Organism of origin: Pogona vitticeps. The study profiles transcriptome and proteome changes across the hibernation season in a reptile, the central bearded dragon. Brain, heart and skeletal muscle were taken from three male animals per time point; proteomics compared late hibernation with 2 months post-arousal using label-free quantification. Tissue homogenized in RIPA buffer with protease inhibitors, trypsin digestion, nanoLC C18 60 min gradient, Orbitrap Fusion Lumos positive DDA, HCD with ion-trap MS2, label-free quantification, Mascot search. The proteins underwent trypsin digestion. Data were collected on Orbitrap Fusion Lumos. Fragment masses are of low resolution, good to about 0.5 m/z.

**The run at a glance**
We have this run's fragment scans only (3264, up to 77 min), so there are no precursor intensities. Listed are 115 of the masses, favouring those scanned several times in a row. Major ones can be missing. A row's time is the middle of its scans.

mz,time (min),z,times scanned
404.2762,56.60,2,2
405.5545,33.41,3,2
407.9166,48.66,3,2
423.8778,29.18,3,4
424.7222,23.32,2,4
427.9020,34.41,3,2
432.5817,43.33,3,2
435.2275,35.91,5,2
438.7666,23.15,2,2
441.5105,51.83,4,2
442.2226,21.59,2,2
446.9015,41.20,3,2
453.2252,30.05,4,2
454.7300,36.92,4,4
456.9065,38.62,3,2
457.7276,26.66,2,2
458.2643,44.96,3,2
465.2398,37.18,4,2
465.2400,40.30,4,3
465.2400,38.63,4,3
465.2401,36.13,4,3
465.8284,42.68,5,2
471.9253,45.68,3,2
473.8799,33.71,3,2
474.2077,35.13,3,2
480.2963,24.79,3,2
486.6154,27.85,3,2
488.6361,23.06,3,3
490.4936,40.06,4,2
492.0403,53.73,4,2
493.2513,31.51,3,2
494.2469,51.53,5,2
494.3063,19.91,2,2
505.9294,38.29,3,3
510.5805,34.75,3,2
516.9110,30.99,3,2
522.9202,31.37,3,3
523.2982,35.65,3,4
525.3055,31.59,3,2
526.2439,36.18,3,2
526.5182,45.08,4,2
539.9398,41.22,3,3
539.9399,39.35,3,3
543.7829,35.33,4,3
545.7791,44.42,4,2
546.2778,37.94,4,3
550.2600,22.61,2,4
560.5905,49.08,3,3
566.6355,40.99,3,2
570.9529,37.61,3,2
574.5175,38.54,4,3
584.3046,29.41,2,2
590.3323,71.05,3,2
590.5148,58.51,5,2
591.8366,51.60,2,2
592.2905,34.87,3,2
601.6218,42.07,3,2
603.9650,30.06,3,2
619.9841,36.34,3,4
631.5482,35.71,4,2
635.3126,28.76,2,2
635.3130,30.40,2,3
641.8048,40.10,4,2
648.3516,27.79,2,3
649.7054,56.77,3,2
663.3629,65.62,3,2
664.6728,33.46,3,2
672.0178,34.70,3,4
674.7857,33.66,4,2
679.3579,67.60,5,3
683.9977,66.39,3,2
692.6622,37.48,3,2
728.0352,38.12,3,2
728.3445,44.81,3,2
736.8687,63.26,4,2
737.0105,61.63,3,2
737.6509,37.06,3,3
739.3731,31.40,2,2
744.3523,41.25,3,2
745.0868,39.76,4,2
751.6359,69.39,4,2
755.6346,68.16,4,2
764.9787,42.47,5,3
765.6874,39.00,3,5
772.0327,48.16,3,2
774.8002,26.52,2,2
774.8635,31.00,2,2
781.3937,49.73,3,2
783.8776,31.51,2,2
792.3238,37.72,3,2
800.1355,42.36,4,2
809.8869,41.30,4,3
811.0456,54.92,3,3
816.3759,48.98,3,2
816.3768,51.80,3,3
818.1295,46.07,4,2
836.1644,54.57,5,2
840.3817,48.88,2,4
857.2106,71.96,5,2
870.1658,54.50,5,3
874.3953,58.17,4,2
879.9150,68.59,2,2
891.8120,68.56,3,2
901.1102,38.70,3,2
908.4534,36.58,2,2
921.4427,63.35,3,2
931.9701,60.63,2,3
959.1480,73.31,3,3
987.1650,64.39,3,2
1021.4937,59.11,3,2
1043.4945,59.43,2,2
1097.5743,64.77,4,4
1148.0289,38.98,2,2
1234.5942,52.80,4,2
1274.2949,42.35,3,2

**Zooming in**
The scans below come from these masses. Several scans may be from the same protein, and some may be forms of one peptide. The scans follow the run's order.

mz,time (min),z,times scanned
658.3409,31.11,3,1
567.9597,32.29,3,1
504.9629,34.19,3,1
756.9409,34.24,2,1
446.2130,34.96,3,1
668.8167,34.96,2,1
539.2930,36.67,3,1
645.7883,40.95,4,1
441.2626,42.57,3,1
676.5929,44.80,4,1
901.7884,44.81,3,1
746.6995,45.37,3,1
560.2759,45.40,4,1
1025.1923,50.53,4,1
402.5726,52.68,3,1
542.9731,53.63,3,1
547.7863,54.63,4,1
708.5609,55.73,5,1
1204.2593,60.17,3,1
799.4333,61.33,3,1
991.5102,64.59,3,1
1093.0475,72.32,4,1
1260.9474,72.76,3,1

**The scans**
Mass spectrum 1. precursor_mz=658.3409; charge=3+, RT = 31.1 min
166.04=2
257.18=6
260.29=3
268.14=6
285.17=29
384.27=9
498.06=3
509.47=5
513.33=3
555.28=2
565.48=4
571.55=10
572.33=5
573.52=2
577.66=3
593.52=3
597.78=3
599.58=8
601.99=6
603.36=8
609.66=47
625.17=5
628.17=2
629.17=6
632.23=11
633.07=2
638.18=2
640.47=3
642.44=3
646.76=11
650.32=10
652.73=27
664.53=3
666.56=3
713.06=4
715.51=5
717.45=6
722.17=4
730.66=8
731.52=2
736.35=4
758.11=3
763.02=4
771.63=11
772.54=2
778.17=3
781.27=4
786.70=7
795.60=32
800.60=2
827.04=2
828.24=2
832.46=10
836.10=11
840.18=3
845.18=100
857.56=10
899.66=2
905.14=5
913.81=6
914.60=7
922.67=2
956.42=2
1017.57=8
Peptide call: unidentified

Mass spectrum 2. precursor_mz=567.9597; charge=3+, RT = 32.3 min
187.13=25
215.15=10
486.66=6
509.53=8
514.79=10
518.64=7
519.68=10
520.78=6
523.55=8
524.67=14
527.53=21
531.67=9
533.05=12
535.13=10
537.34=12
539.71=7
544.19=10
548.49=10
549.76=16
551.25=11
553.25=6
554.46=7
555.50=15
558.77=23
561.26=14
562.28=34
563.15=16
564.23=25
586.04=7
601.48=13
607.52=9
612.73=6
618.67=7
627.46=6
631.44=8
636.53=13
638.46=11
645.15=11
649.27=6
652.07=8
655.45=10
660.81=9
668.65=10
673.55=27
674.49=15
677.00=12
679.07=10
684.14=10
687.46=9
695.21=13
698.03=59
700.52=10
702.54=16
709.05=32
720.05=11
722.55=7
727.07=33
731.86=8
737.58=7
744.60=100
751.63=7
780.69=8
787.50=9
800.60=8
Peptide call: TLAAGSKADSSGSPPVEK
Match confidence: high
Also possible: nothing close
Peaks accounted for:
  800.60 y8
  537.34 y11^2+
  601.48 y12^2+
  645.15 y13^2+
  673.55 y14^2+
  709.05 y15^2+
  744.60 y16^2+
  215.15 b2
  187.13 a2
  562.28 p-H2O^3+

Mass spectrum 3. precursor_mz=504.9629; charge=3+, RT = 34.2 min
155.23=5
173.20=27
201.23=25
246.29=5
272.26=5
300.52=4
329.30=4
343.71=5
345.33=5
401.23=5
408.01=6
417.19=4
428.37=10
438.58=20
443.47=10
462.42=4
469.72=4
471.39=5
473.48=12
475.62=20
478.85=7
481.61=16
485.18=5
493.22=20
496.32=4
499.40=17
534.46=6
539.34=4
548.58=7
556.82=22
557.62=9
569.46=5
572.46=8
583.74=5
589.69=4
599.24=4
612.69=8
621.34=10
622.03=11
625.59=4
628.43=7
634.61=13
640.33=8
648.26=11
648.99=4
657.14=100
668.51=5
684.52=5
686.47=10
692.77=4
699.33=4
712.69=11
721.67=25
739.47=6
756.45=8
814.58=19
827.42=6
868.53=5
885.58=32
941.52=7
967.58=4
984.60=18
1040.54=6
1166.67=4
Peptide call: AEAEKVAGANVKVVK
Match confidence: high
Also possible: nothing close
Peaks accounted for:
  246.29 y2
  345.33 y3
  473.48 y4
  572.46 y5
  686.47 y6
  814.58 y8
  408.01 y8^2+
  885.58 y9
  443.47 y9^2+
  984.60 y10
  493.22 y10^2+
  556.82 y11^2+
  621.34 y12^2+
  657.14 y13^2+
  438.58 y13^3+
  721.67 y14^2+
  481.61 y14^3+
  201.23 b2
  272.26 b3
  401.23 b4
  628.43 b6
  699.33 b7
  756.45 b8
  827.42 b9
  941.52 b10
  471.39 b10^2+
  1040.54 b11
  634.61 b13^2+
  668.51 y6-H2O
  868.53 y9-NH3
  712.69 y14-H2O^2+
  173.20 y3^2+ or a2
  499.40 p-H2O^3+

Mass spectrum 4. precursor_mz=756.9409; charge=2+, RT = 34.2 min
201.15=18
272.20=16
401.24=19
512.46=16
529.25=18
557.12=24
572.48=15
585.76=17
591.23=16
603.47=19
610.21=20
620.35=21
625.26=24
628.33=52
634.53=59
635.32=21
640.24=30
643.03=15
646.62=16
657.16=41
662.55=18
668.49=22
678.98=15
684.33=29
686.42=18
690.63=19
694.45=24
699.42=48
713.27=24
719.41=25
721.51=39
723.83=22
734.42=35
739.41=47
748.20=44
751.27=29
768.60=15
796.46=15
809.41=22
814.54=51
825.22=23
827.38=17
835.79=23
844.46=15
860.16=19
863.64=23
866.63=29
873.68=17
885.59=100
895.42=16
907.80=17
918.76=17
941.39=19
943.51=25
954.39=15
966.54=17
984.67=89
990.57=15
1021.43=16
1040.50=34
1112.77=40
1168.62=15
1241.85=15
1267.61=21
Same neutral mass as scan 3, at another charge and at about the same time. The peaks in common include that scan's y5, y6, y8, y9, y10, y11^2+, y13^2+ and y14^2+.
Peptide call: AEAEKVAGANVKVVK
Match confidence: high
Also possible: nothing close
Peaks accounted for:
  572.48 y5
  686.42 y6
  814.54 y8
  885.59 y9
  984.67 y10
  1112.77 y11
  557.12 y11^2+
  1241.85 y12
  657.16 y13^2+
  721.51 y14^2+
  201.15 b2
  272.20 b3
  401.24 b4
  529.25 b5
  628.33 b6
  699.42 b7
  827.38 b9
  941.39 b10
  1040.50 b11
  1168.62 b12
  1267.61 b13
  634.53 b13^2+
  668.49 y6-H2O
  739.41 b8-NH3
  809.41 b9-H2O
  748.20 p-H2O^2+

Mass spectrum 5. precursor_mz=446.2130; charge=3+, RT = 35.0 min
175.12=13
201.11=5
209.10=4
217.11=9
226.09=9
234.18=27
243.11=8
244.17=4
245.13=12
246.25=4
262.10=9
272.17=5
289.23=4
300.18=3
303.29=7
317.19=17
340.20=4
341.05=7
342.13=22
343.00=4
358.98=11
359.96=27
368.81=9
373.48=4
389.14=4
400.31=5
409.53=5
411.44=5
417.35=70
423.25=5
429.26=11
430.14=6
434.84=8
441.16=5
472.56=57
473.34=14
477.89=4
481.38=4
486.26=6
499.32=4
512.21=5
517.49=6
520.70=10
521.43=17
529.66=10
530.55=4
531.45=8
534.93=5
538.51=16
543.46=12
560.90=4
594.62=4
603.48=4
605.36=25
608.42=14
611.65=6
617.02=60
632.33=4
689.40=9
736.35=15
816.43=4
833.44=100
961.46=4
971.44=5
Peptide call: NFNQPMC[+57.0215]KAAR
Match confidence: high
Also possible: nothing close
Peaks accounted for:
  175.12 y1
  317.19 y3
  605.36 y5
  303.29 y5^2+
  736.35 y6
  368.81 y6^2+
  833.44 y7
  417.35 y7^2+
  961.46 y8
  481.38 y8^2+
  538.51 y9^2+
  262.10 b2
  300.18 y3-NH3
  816.43 y7-NH3
  245.13 b2-NH3
  486.26 b4-H2O
  234.18 a2

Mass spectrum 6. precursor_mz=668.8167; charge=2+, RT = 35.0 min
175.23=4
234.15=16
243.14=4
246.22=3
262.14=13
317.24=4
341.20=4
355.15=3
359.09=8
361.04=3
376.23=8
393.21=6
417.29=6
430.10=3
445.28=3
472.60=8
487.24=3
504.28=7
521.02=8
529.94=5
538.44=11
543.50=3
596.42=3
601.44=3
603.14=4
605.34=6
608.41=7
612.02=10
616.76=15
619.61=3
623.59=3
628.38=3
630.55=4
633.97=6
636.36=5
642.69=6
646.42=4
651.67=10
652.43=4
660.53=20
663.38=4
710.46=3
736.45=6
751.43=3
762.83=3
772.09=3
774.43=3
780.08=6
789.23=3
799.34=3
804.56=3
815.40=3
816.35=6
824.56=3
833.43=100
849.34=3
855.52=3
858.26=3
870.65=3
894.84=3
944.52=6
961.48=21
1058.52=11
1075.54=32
Same neutral mass as scan 5, at another charge and at about the same time. Shared peaks include that scan's b2, y1, y3, y5, y6, y7, y8 and y9^2+.
Peptide call: NFNQPMC[+57.0215]KAAR
Match confidence: high
Also possible: nothing close
Peaks accounted for:
  175.23 y1
  246.22 y2
  317.24 y3
  445.28 y4
  605.34 y5
  736.45 y6
  833.43 y7
  961.48 y8
  1075.54 y9
  538.44 y9^2+
  612.02 y10^2+
  262.14 b2
  376.23 b3
  504.28 b4
  601.44 b5
  815.40 y7-H2O
  944.52 y8-NH3
  1058.52 y9-NH3
  359.09 b3-NH3
  487.24 b4-NH3
  234.15 a2

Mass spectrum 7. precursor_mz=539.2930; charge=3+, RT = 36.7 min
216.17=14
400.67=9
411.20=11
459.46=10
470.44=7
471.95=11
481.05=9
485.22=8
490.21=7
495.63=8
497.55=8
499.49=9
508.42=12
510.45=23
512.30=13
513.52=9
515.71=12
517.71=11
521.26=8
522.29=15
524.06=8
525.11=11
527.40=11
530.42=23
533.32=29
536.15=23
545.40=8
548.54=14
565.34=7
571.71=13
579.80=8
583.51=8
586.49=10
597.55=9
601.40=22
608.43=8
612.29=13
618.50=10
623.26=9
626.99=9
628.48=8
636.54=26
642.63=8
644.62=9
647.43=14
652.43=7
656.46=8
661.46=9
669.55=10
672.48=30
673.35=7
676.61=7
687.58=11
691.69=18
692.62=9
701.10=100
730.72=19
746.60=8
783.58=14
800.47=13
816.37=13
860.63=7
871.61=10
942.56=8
Peptide call: SKEEAEAAKAAALQAK
Match confidence: high
Also possible: nothing close
Peaks accounted for:
  459.46 y4
  530.42 y5
  601.40 y6
  672.48 y7
  800.47 y8
  871.61 y9
  942.56 y10
  471.95 y10^2+
  636.54 y13^2+
  701.10 y14^2+
  216.17 b2
  545.40 b5
  816.37 b8
  508.42 b10^2+
  673.35 y7 13C

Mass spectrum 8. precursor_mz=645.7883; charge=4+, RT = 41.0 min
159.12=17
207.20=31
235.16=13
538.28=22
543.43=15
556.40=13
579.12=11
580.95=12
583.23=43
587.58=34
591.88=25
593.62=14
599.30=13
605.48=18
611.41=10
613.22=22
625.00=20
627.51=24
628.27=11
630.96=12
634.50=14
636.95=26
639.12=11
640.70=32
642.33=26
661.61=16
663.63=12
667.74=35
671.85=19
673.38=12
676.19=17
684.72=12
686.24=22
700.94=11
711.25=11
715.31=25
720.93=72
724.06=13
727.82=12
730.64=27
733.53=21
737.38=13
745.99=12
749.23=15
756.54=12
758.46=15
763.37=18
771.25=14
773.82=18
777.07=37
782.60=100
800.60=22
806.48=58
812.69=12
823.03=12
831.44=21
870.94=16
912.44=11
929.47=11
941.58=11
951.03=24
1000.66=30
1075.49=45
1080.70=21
Peptide call: YAWC[+57.0215]VC[+57.0215]GHSQKQPFC[+57.0215]DGSHKK
Match confidence: high
Also possible: nothing close
Peaks accounted for:
  556.40 y5
  831.44 y7
  1075.49 y9
  730.64 y12^2+
  773.82 y13^2+
  870.94 y15^2+
  951.03 y16^2+
  634.50 y16^3+
  1000.66 y17^2+
  667.74 y17^3+
  1080.70 y18^2+
  720.93 y18^3+
  806.48 y20^3+
  235.16 b2
  207.20 a2
  538.28 y5-H2O or y9^2+
  159.12 imm W

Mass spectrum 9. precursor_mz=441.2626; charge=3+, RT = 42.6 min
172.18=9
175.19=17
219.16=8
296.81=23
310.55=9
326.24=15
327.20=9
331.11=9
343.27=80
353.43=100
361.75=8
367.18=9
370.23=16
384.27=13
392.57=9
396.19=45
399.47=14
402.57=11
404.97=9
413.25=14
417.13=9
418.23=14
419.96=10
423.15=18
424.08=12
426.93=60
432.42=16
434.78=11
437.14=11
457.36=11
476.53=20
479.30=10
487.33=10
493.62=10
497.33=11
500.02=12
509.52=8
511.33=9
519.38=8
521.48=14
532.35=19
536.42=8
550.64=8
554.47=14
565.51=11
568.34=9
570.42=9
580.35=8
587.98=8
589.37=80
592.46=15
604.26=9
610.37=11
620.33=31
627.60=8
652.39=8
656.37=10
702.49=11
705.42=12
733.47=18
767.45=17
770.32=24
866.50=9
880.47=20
Peptide call: TRKAYIFVPAR
Match confidence: high
Also possible: nothing close
Peaks accounted for:
  175.19 y1
  343.27 y3
  172.18 y3^2+
  589.37 y5
  702.49 y6
  457.36 b4
  620.33 b5
  733.47 b6
  367.18 b6^2+
  880.47 b7
  326.24 y3-NH3
  565.51 b10-H2O^2+

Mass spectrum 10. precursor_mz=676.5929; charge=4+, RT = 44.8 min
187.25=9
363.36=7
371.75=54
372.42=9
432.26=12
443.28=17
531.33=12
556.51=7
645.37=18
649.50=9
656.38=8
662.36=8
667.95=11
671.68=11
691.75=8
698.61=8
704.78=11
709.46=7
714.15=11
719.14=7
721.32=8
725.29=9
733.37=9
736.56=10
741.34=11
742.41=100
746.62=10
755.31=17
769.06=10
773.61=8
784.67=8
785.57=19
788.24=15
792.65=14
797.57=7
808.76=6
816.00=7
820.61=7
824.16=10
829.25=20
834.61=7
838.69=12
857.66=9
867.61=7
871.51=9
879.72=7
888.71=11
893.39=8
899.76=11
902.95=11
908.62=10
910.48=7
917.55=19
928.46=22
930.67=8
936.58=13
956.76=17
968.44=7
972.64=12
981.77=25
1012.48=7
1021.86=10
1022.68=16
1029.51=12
Peptide call: VSSAPRGPSKASSITTFTGEPNVC[+57.0215]PR
Match confidence: fairly high
Also possible: nothing close
Peaks accounted for:
  432.26 y3
  531.33 y4
  645.37 y5
  742.41 y6
  371.75 y6^2+
  871.51 y7
  928.46 y8
  1029.51 y9
  746.62 y13^2+
  187.25 b2
  714.15 b15^2+
  888.71 b18^2+
  981.77 b20^2+
  910.48 y8-H2O
  1012.48 y9-NH3
  972.64 b20-H2O^2+
  725.29 b22^3+ or y6-NH3

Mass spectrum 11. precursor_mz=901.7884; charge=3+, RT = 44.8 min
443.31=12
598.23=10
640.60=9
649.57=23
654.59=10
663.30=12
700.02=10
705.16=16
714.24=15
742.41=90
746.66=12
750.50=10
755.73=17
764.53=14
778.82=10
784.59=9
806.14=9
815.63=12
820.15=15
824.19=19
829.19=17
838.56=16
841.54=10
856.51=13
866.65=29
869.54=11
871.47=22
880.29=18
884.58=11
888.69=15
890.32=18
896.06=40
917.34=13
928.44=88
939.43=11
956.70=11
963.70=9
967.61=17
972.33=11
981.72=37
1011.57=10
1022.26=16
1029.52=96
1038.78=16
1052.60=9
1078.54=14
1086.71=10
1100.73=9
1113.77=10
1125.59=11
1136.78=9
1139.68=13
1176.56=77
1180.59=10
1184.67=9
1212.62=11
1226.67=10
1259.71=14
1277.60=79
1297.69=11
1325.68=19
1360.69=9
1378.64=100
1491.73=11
The same neutral mass as scan 10, in a different charge state and at about the same time. The peaks in common include scan 10's b15^2+, b18^2+, b20^2+, y6, y7, y8, y9 and y13^2+.
Peptide call: VSSAPRGPSKASSITTFTGEPNVC[+57.0215]PR
Match confidence: high
Also possible: nothing close
Peaks accounted for:
  742.41 y6
  871.47 y7
  928.44 y8
  1029.52 y9
  1176.56 y10
  1277.60 y11
  1378.64 y12
  1491.73 y13
  746.66 y13^2+
  1180.59 y22^2+
  1125.59 b12
  1212.62 b13
  1325.68 b14
  663.30 b14^2+
  714.24 b15^2+
  764.53 b16^2+
  888.69 b18^2+
  917.34 b19^2+
  981.72 b20^2+
  1136.78 b23^2+
  1360.69 y12-H2O
  829.19 b17-H2O^2+
  967.61 b10 or y18-H2O^2+
  896.06 p-H2O^3+

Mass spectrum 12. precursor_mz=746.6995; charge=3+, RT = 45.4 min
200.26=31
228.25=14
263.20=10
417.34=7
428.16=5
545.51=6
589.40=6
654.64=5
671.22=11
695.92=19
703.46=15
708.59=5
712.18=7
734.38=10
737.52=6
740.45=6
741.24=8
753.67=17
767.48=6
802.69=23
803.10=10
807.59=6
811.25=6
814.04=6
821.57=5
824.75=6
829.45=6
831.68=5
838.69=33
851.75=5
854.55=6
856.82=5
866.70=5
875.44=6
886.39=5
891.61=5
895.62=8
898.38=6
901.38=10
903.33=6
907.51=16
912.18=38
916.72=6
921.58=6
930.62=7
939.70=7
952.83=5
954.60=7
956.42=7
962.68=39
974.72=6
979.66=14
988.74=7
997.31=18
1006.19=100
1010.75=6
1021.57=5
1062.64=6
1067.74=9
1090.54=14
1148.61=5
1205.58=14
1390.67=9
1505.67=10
Peptide call: NLSTFAVDGKDC[+57.0215]KVNGDIER
Match confidence: high
Also possible: nothing close
Peaks accounted for:
  417.34 y3
  589.40 y5
  703.46 y6
  930.62 y8
  1090.54 y9
  1205.58 y10
  1390.67 y12
  695.92 y12^2+
  1505.67 y13
  753.67 y13^2+
  803.10 y14^2+
  838.69 y15^2+
  912.18 y16^2+
  962.68 y17^2+
  1006.19 y18^2+
  671.22 y18^3+
  1062.64 y19^2+
  228.25 b2
  1148.61 b11
  829.45 y15-H2O^2+
  200.26 a2
  997.31 y18-H2O^2+ or y18-NH3^2+

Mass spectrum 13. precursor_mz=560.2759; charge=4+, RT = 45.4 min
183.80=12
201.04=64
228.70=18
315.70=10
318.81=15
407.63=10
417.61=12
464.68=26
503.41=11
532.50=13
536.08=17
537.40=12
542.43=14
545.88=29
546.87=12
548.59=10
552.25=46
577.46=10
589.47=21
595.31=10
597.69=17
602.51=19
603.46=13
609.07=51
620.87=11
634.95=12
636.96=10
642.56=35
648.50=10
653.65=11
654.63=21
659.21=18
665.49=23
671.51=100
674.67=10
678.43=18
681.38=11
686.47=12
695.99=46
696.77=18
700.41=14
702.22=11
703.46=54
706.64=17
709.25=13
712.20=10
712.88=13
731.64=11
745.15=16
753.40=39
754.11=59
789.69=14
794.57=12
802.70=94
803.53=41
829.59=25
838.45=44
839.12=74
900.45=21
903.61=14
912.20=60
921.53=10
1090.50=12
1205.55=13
The same neutral mass as scan 12, at another charge and at about the same time. Recurring here: scan 12's y5, y6, y9, y10, y12^2+, y13^2+, y15^2+ and y16^2+.
Peptide call: NLSTFAVDGKDC[+57.0215]KVNGDIER
Match confidence: high
Also possible: nothing close
Peaks accounted for:
  417.61 y3
  532.50 y4
  589.47 y5
  703.46 y6
  802.70 y7
  1090.50 y9
  545.88 y9^2+
  1205.55 y10
  695.99 y12^2+
  464.68 y12^3+
  753.40 y13^2+
  838.45 y15^2+
  912.20 y16^2+
  686.47 y6-NH3
  803.53 y7 13C

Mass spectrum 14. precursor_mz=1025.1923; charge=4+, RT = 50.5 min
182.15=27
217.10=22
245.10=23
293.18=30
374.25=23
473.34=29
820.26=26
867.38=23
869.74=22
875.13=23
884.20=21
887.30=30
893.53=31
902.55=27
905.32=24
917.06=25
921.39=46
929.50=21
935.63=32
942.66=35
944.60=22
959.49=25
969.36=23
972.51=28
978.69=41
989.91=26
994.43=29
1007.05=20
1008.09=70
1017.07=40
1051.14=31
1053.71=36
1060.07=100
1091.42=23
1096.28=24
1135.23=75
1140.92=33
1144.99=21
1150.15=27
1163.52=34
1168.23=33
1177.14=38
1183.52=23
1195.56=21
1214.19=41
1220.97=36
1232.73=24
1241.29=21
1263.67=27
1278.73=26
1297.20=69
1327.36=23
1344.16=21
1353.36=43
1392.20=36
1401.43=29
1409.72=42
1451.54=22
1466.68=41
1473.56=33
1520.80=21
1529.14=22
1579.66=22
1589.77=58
Peptide call: LMEVLYASEEHESHTEEPEGEEQVHEQPQQQEEY
Match confidence: fairly high
Also possible: nothing close
Peaks accounted for:
  182.15 y1
  921.39 y7
  929.50 y15^2+
  978.69 y24^3+
  245.10 b2
  374.25 b3
  473.34 b4
  820.26 b7
  1008.09 b17^2+
  1214.19 b21^2+
  1278.73 b22^2+
  1392.20 b24^2+
  1060.07 b27^3+
  1135.23 b29^3+
  1451.54 b25-H2O^2+
  217.10 a2

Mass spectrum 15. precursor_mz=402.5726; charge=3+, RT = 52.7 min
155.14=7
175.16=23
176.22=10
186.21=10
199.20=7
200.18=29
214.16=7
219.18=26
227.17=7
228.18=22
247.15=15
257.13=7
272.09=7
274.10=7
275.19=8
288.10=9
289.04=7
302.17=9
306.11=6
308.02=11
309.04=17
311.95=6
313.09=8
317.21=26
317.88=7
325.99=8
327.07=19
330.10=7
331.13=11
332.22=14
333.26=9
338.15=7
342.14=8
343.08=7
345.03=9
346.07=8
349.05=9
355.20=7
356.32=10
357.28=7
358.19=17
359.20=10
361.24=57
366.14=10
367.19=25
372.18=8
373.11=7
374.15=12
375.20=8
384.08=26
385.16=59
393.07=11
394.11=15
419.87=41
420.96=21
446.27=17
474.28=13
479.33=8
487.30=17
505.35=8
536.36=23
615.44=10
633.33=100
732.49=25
Peptide call: FVNIVPGFGKK
Match confidence: high
Also possible: nothing close
Peaks accounted for:
  275.19 y2
  332.22 y3
  479.33 y4
  536.36 y5
  633.33 y6
  317.21 y6^2+
  732.49 y7
  367.19 y7^2+
  247.15 b2
  361.24 b3
  474.28 b4
  355.20 b7-H2O^2+
  219.18 a2
  446.27 a4

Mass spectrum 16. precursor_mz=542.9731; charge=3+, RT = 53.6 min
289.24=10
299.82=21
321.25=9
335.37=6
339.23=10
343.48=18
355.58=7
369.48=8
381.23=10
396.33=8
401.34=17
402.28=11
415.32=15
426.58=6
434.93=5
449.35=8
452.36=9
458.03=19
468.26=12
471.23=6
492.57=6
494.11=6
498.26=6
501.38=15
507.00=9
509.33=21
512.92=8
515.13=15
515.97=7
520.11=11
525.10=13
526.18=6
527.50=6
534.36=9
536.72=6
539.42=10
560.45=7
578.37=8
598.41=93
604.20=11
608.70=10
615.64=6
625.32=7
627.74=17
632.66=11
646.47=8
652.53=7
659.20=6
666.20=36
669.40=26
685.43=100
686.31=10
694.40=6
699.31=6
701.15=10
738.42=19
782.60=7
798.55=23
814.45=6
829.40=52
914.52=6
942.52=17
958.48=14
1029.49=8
Peptide call: KPIGLC[+57.0215]C[+57.0215]ISPVLAAK
Match confidence: high
Also possible: nothing close
Peaks accounted for:
  289.24 y3
  402.28 y4
  501.38 y5
  598.41 y6
  299.82 y6^2+
  685.43 y7
  343.48 y7^2+
  798.55 y8
  958.48 y9
  339.23 b3
  396.33 b4
  509.33 b5
  669.40 b6
  829.40 b7
  415.32 b7^2+
  942.52 b8
  1029.49 b9
  515.13 b9^2+
  321.25 b3-H2O
  686.31 y7 13C

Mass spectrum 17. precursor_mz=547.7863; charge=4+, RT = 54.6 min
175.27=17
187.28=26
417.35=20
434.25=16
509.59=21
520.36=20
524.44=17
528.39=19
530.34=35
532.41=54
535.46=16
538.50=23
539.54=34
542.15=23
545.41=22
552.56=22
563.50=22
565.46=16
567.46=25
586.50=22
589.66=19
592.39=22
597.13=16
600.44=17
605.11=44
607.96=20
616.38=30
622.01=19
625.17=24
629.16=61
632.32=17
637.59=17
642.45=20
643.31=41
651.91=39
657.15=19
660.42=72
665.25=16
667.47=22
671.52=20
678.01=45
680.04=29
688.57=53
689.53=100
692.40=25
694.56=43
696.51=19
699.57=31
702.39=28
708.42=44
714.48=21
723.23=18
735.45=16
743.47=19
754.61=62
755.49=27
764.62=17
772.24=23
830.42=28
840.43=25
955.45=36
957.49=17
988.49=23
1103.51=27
Peptide call: TSDREIQGTKDALIQDLER
Match confidence: high
Also possible: nothing close
Peaks accounted for:
  175.27 y1
  417.35 y3
  532.41 y4
  660.42 y5
  957.49 y8
  680.04 y12^2+
  702.39 b6
  830.42 b7
  988.49 b9
  616.38 b11^2+
  708.42 b13^2+
  699.57 b13-H2O^2+
  629.16 b17^3+ or y16^3+
  642.45 y5-H2O or y11-H2O^2+

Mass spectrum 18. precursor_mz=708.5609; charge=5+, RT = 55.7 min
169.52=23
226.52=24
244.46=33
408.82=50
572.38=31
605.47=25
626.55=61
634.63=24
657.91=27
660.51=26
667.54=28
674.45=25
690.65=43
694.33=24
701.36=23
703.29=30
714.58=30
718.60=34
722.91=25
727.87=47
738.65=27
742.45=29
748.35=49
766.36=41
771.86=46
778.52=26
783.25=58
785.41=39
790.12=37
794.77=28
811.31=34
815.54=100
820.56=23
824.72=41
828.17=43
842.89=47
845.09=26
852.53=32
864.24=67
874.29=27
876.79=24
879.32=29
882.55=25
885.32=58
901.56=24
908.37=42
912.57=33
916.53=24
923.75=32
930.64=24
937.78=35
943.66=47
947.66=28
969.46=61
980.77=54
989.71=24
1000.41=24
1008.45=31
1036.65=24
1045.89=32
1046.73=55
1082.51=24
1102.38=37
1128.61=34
Peptide call: ATAPAPAKSIVVDFFHC[+57.0215]PPPHAVGQGAPSLHHPQ
Match confidence: fairly high
Also possible: nothing close
Peaks accounted for:
  718.60 y6
  815.54 y7
  943.66 y9
  1128.61 y11
  864.24 y17^2+
  845.09 y23^3+
  701.36 y6-NH3
  778.52 b9-NH3
  989.71 b11-H2O
  244.46 y2 or b3
  605.47 b17^3+ or y12-H2O^2+

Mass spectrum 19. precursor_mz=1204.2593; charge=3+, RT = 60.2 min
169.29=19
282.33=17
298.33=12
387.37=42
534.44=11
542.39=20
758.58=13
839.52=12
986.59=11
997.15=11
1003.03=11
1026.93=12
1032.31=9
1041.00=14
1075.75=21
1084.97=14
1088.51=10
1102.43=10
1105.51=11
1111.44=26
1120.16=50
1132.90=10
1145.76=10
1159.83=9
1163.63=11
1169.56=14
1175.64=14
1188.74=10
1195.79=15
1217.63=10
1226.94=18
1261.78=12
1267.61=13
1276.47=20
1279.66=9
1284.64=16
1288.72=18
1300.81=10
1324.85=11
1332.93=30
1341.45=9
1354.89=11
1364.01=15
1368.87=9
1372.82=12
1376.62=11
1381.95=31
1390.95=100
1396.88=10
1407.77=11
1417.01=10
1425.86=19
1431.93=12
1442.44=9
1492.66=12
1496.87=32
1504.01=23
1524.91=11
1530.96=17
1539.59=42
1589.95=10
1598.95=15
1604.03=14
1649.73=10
Peptide call: TDKLVKEFDVIHAPNQSSASAPDVDDPEAFPALS
Match confidence: fairly high
Also possible: nothing close
Peaks accounted for:
  387.37 y4
  534.44 y5
  1372.82 y13
  1175.64 b10
  1288.72 b11
  1425.86 b12
  1496.87 b13
  1041.00 b19^2+
  1084.97 b20^2+
  1120.16 b21^2+
  1390.95 b26^2+
  1504.01 b28^2+
  1003.03 b28^3+
  1539.59 b29^2+
  1169.56 b33^3+
  1407.77 b12-H2O
  1032.31 b19-H2O^2+
  1159.83 b22-H2O^2+
  1381.95 b26-H2O^2+
  1604.03 b30-H2O^2+
  1075.75 b20-H2O^2+ or b30^3+
  1530.96 y15 or b29-NH3^2+

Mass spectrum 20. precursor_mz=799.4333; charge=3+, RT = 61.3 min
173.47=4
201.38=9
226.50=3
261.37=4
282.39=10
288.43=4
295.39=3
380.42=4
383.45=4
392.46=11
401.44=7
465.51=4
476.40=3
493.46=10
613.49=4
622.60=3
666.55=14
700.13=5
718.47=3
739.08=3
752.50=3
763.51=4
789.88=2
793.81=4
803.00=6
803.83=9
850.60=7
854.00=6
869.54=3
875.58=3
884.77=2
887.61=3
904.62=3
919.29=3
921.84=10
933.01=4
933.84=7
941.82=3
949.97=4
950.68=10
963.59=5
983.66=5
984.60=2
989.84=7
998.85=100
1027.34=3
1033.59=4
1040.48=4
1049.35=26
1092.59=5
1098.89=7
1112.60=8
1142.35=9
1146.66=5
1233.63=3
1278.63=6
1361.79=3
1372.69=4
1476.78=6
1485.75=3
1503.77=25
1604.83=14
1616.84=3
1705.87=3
Peptide call: LSVTPGPQLPKWELSKDQPYL
Match confidence: high
Also possible: nothing close
Peaks accounted for:
  295.39 y2
  392.46 y3
  850.60 y7
  963.59 y8
  1092.59 y9
  1278.63 y10
  1503.77 y12
  921.84 y15^2+
  998.85 y17^2+
  1049.35 y18^2+
  1098.89 y19^2+
  1142.35 y20^2+
  201.38 b2
  401.44 b4
  282.39 b3-H2O
  383.45 b4-H2O
  875.58 b9-H2O
  793.81 p-H2O^3+

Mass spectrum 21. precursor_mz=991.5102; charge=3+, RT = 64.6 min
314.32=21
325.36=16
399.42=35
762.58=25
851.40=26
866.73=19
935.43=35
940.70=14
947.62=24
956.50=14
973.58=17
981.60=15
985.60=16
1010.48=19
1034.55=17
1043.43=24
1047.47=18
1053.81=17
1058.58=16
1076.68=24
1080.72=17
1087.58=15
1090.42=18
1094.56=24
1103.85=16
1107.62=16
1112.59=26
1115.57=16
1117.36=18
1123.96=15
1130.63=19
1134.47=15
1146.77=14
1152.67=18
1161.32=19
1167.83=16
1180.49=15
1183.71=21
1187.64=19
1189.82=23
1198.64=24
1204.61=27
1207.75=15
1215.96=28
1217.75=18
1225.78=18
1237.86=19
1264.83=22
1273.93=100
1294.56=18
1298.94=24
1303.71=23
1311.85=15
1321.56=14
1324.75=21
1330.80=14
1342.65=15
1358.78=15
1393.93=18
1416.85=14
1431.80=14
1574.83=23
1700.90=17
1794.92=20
Peptide call: AGGAGIPAFFTSTGYGTLVQEGGAPIKYNK
Match confidence: fairly high
Also possible: nothing close
Peaks accounted for:
  762.58 y6
  947.62 y9
  1076.68 y10
  1204.61 y11
  1303.71 y12
  1416.85 y13
  1574.83 y15
  1794.92 y17
  1189.82 y22^2+
  1273.93 y24^2+
  1358.78 y26^2+
  314.32 b5
  1058.58 y10-H2O
  1187.64 y11-NH3
  1264.83 y24-H2O^2+
  399.42 a6
  985.60 p-H2O^3+

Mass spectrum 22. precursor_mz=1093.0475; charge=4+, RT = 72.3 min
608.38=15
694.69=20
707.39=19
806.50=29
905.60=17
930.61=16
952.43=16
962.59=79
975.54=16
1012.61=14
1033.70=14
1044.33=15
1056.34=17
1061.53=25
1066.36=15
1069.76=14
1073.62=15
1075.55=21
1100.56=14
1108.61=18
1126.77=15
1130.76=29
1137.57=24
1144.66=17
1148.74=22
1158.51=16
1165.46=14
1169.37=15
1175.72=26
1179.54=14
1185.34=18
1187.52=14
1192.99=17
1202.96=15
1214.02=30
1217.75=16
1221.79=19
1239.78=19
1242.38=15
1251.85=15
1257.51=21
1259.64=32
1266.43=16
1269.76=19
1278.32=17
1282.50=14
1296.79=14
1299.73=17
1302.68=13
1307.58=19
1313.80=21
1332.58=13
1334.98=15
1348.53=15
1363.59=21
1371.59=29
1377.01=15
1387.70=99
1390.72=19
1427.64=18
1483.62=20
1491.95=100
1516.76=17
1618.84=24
Peptide call: VYGLRNVQAEEMVEFSSGLKGMSLNLEPDNVGVVVFGNDR
Match confidence: high
Also possible: nothing close
Peaks accounted for:
  608.38 y5
  707.39 y6
  806.50 y7
  905.60 y8
  962.59 y9
  1061.53 y10
  1175.72 y11
  1387.70 y13
  1516.76 y14
  1302.68 y25^2+
  930.61 b8
  1259.64 b11
  1390.72 b12
  1618.84 b14
  1214.02 b22^2+
  1313.80 b24^2+
  1491.95 b27^2+
  1130.76 y21^2+ or b10

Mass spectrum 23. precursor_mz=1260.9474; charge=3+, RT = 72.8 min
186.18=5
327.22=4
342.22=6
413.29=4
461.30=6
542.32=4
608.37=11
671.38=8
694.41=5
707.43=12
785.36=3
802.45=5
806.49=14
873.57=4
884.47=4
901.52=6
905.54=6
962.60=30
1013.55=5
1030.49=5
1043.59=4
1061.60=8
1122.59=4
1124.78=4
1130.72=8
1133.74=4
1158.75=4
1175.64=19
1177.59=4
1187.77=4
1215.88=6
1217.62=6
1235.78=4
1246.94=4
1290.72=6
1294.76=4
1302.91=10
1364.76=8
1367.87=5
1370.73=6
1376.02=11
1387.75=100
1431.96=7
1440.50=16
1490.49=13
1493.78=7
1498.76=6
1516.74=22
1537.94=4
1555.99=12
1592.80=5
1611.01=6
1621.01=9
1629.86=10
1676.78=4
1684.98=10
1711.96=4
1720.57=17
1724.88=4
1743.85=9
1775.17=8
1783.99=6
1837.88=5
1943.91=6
Against scan 22, the neutral mass is about 588.34 Da lighter. Recurring here: scan 22's y7, y8, y9, y10, y11, y13, y14 and y25^2+. Shifted by that mass: that scan's b8 to 342.22 (b3 here), b11 to 671.38 (b6 here), b12 to 802.45 (b7 here), b14 to 1030.49 (b9 here).
Peptide call: NVQAEEMVEFSSGLKGMSLNLEPDNVGVVVFGNDR
Match confidence: high
Also possible: nothing close
Peaks accounted for:
  461.30 y4
  608.37 y5
  707.43 y6
  806.49 y7
  905.54 y8
  962.60 y9
  1061.60 y10
  1175.64 y11
  1290.72 y12
  1387.75 y13
  694.41 y13^2+
  1516.74 y14
  1629.86 y15
  1743.85 y16
  1943.91 y18
  1130.72 y21^2+
  1215.88 y23^2+
  1302.91 y25^2+
  1376.02 y26^2+
  1440.50 y27^2+
  1490.49 y28^2+
  1555.99 y29^2+
  1684.98 y31^2+
  1720.57 y32^2+
  342.22 b3
  413.29 b4
  542.32 b5
  671.38 b6
  802.45 b7
  901.52 b8
  1030.49 b9
  1177.59 b10
  1837.88 b17
  1537.94 b29^2+
  1043.59 y10-H2O
  1370.73 y13-NH3
  1498.76 y14-H2O
  1431.96 y27-H2O^2+
  785.36 b7-NH3
  884.47 b8-NH3
  1013.55 b9-NH3
  186.18 a2
  873.57 a8
  1493.78 a14

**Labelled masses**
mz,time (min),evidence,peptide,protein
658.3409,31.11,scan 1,unknown,-
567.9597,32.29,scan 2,TLAAGSKADSSGSPPVEK,NDUFA7
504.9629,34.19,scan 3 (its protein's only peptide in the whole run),AEAEKVAGANVKVVK,ATP5F1E (rests on one peptide)
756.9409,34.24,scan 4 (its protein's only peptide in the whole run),AEAEKVAGANVKVVK,ATP5F1E (rests on one peptide)
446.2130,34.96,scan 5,NFNQPMC[+57.0215]KAAR,OXCT1
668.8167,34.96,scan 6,NFNQPMC[+57.0215]KAAR,OXCT1
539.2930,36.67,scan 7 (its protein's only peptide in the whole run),SKEEAEAAKAAALQAK,UBXN4 (rests on one peptide)
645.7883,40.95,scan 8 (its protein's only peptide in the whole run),YAWC[+57.0215]VC[+57.0215]GHSQKQPFC[+57.0215]DGSHKK,CISD3 (rests on one peptide)
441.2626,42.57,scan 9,TRKAYIFVPAR,NDUFS4
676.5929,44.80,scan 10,VSSAPRGPSKASSITTFTGEPNVC[+57.0215]PR,Cysteine-rich protein 2 (A0A6J0V8W7)
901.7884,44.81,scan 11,VSSAPRGPSKASSITTFTGEPNVC[+57.0215]PR,Cysteine-rich protein 2 (A0A6J0V8W7)
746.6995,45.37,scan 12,NLSTFAVDGKDC[+57.0215]KVNGDIER,GATD3
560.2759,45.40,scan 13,NLSTFAVDGKDC[+57.0215]KVNGDIER,GATD3
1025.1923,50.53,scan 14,LMEVLYASEEHESHTEEPEGEEQVHEQPQQQEEY,MAPRE2
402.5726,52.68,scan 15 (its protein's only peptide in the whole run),FVNIVPGFGKK,FAU (rests on one peptide)
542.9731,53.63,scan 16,KPIGLC[+57.0215]C[+57.0215]ISPVLAAK,GATD3
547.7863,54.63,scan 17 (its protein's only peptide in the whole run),TSDREIQGTKDALIQDLER,MYOT (rests on one peptide)
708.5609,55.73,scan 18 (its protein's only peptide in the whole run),ATAPAPAKSIVVDFFHC[+57.0215]PPPHAVGQGAPSLHHPQ,HPX (rests on one peptide)
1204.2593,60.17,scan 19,TDKLVKEFDVIHAPNQSSASAPDVDDPEAFPALS,SERBP1
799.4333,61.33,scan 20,LSVTPGPQLPKWELSKDQPYL,NDUFA7
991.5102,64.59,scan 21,AGGAGIPAFFTSTGYGTLVQEGGAPIKYNK,OXCT1
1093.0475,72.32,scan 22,VYGLRNVQAEEMVEFSSGLKGMSLNLEPDNVGVVVFGNDR,ATP5F1A
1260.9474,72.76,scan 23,NVQAEEMVEFSSGLKGMSLNLEPDNVGVVVFGNDR,ATP5F1A

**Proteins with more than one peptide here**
- Scans 2 and 20: 2 peptides of NADH dehydrogenase [ubiquinone] 1 alpha subcomplex subunit 7 (NDUFA7, A0A6J0SJM1). These scans cover residues 75-113 of its 113 residues.
- Scans 5, 6 and 21: 2 peptides of Succinyl-CoA:3-ketoacid-coenzyme A transferase (OXCT1, A0A6J0SSC6). These scans cover residues 159-188 and 241-251 of its 532 residues.
- Scans 12, 13 and 16: 2 peptides of Glutamine amidotransferase-like class 1 domain-containing protein 3, mitochondrial (GATD3, A0ABM5FY16). These scans cover residues 140-159 and 169-183 of its 266 residues.
- Scans 22 and 23: 2 peptides of ATP synthase subunit alpha (ATP5F1A, A0ABM5FUJ3). These scans cover residues 84-123 of its 553 residues.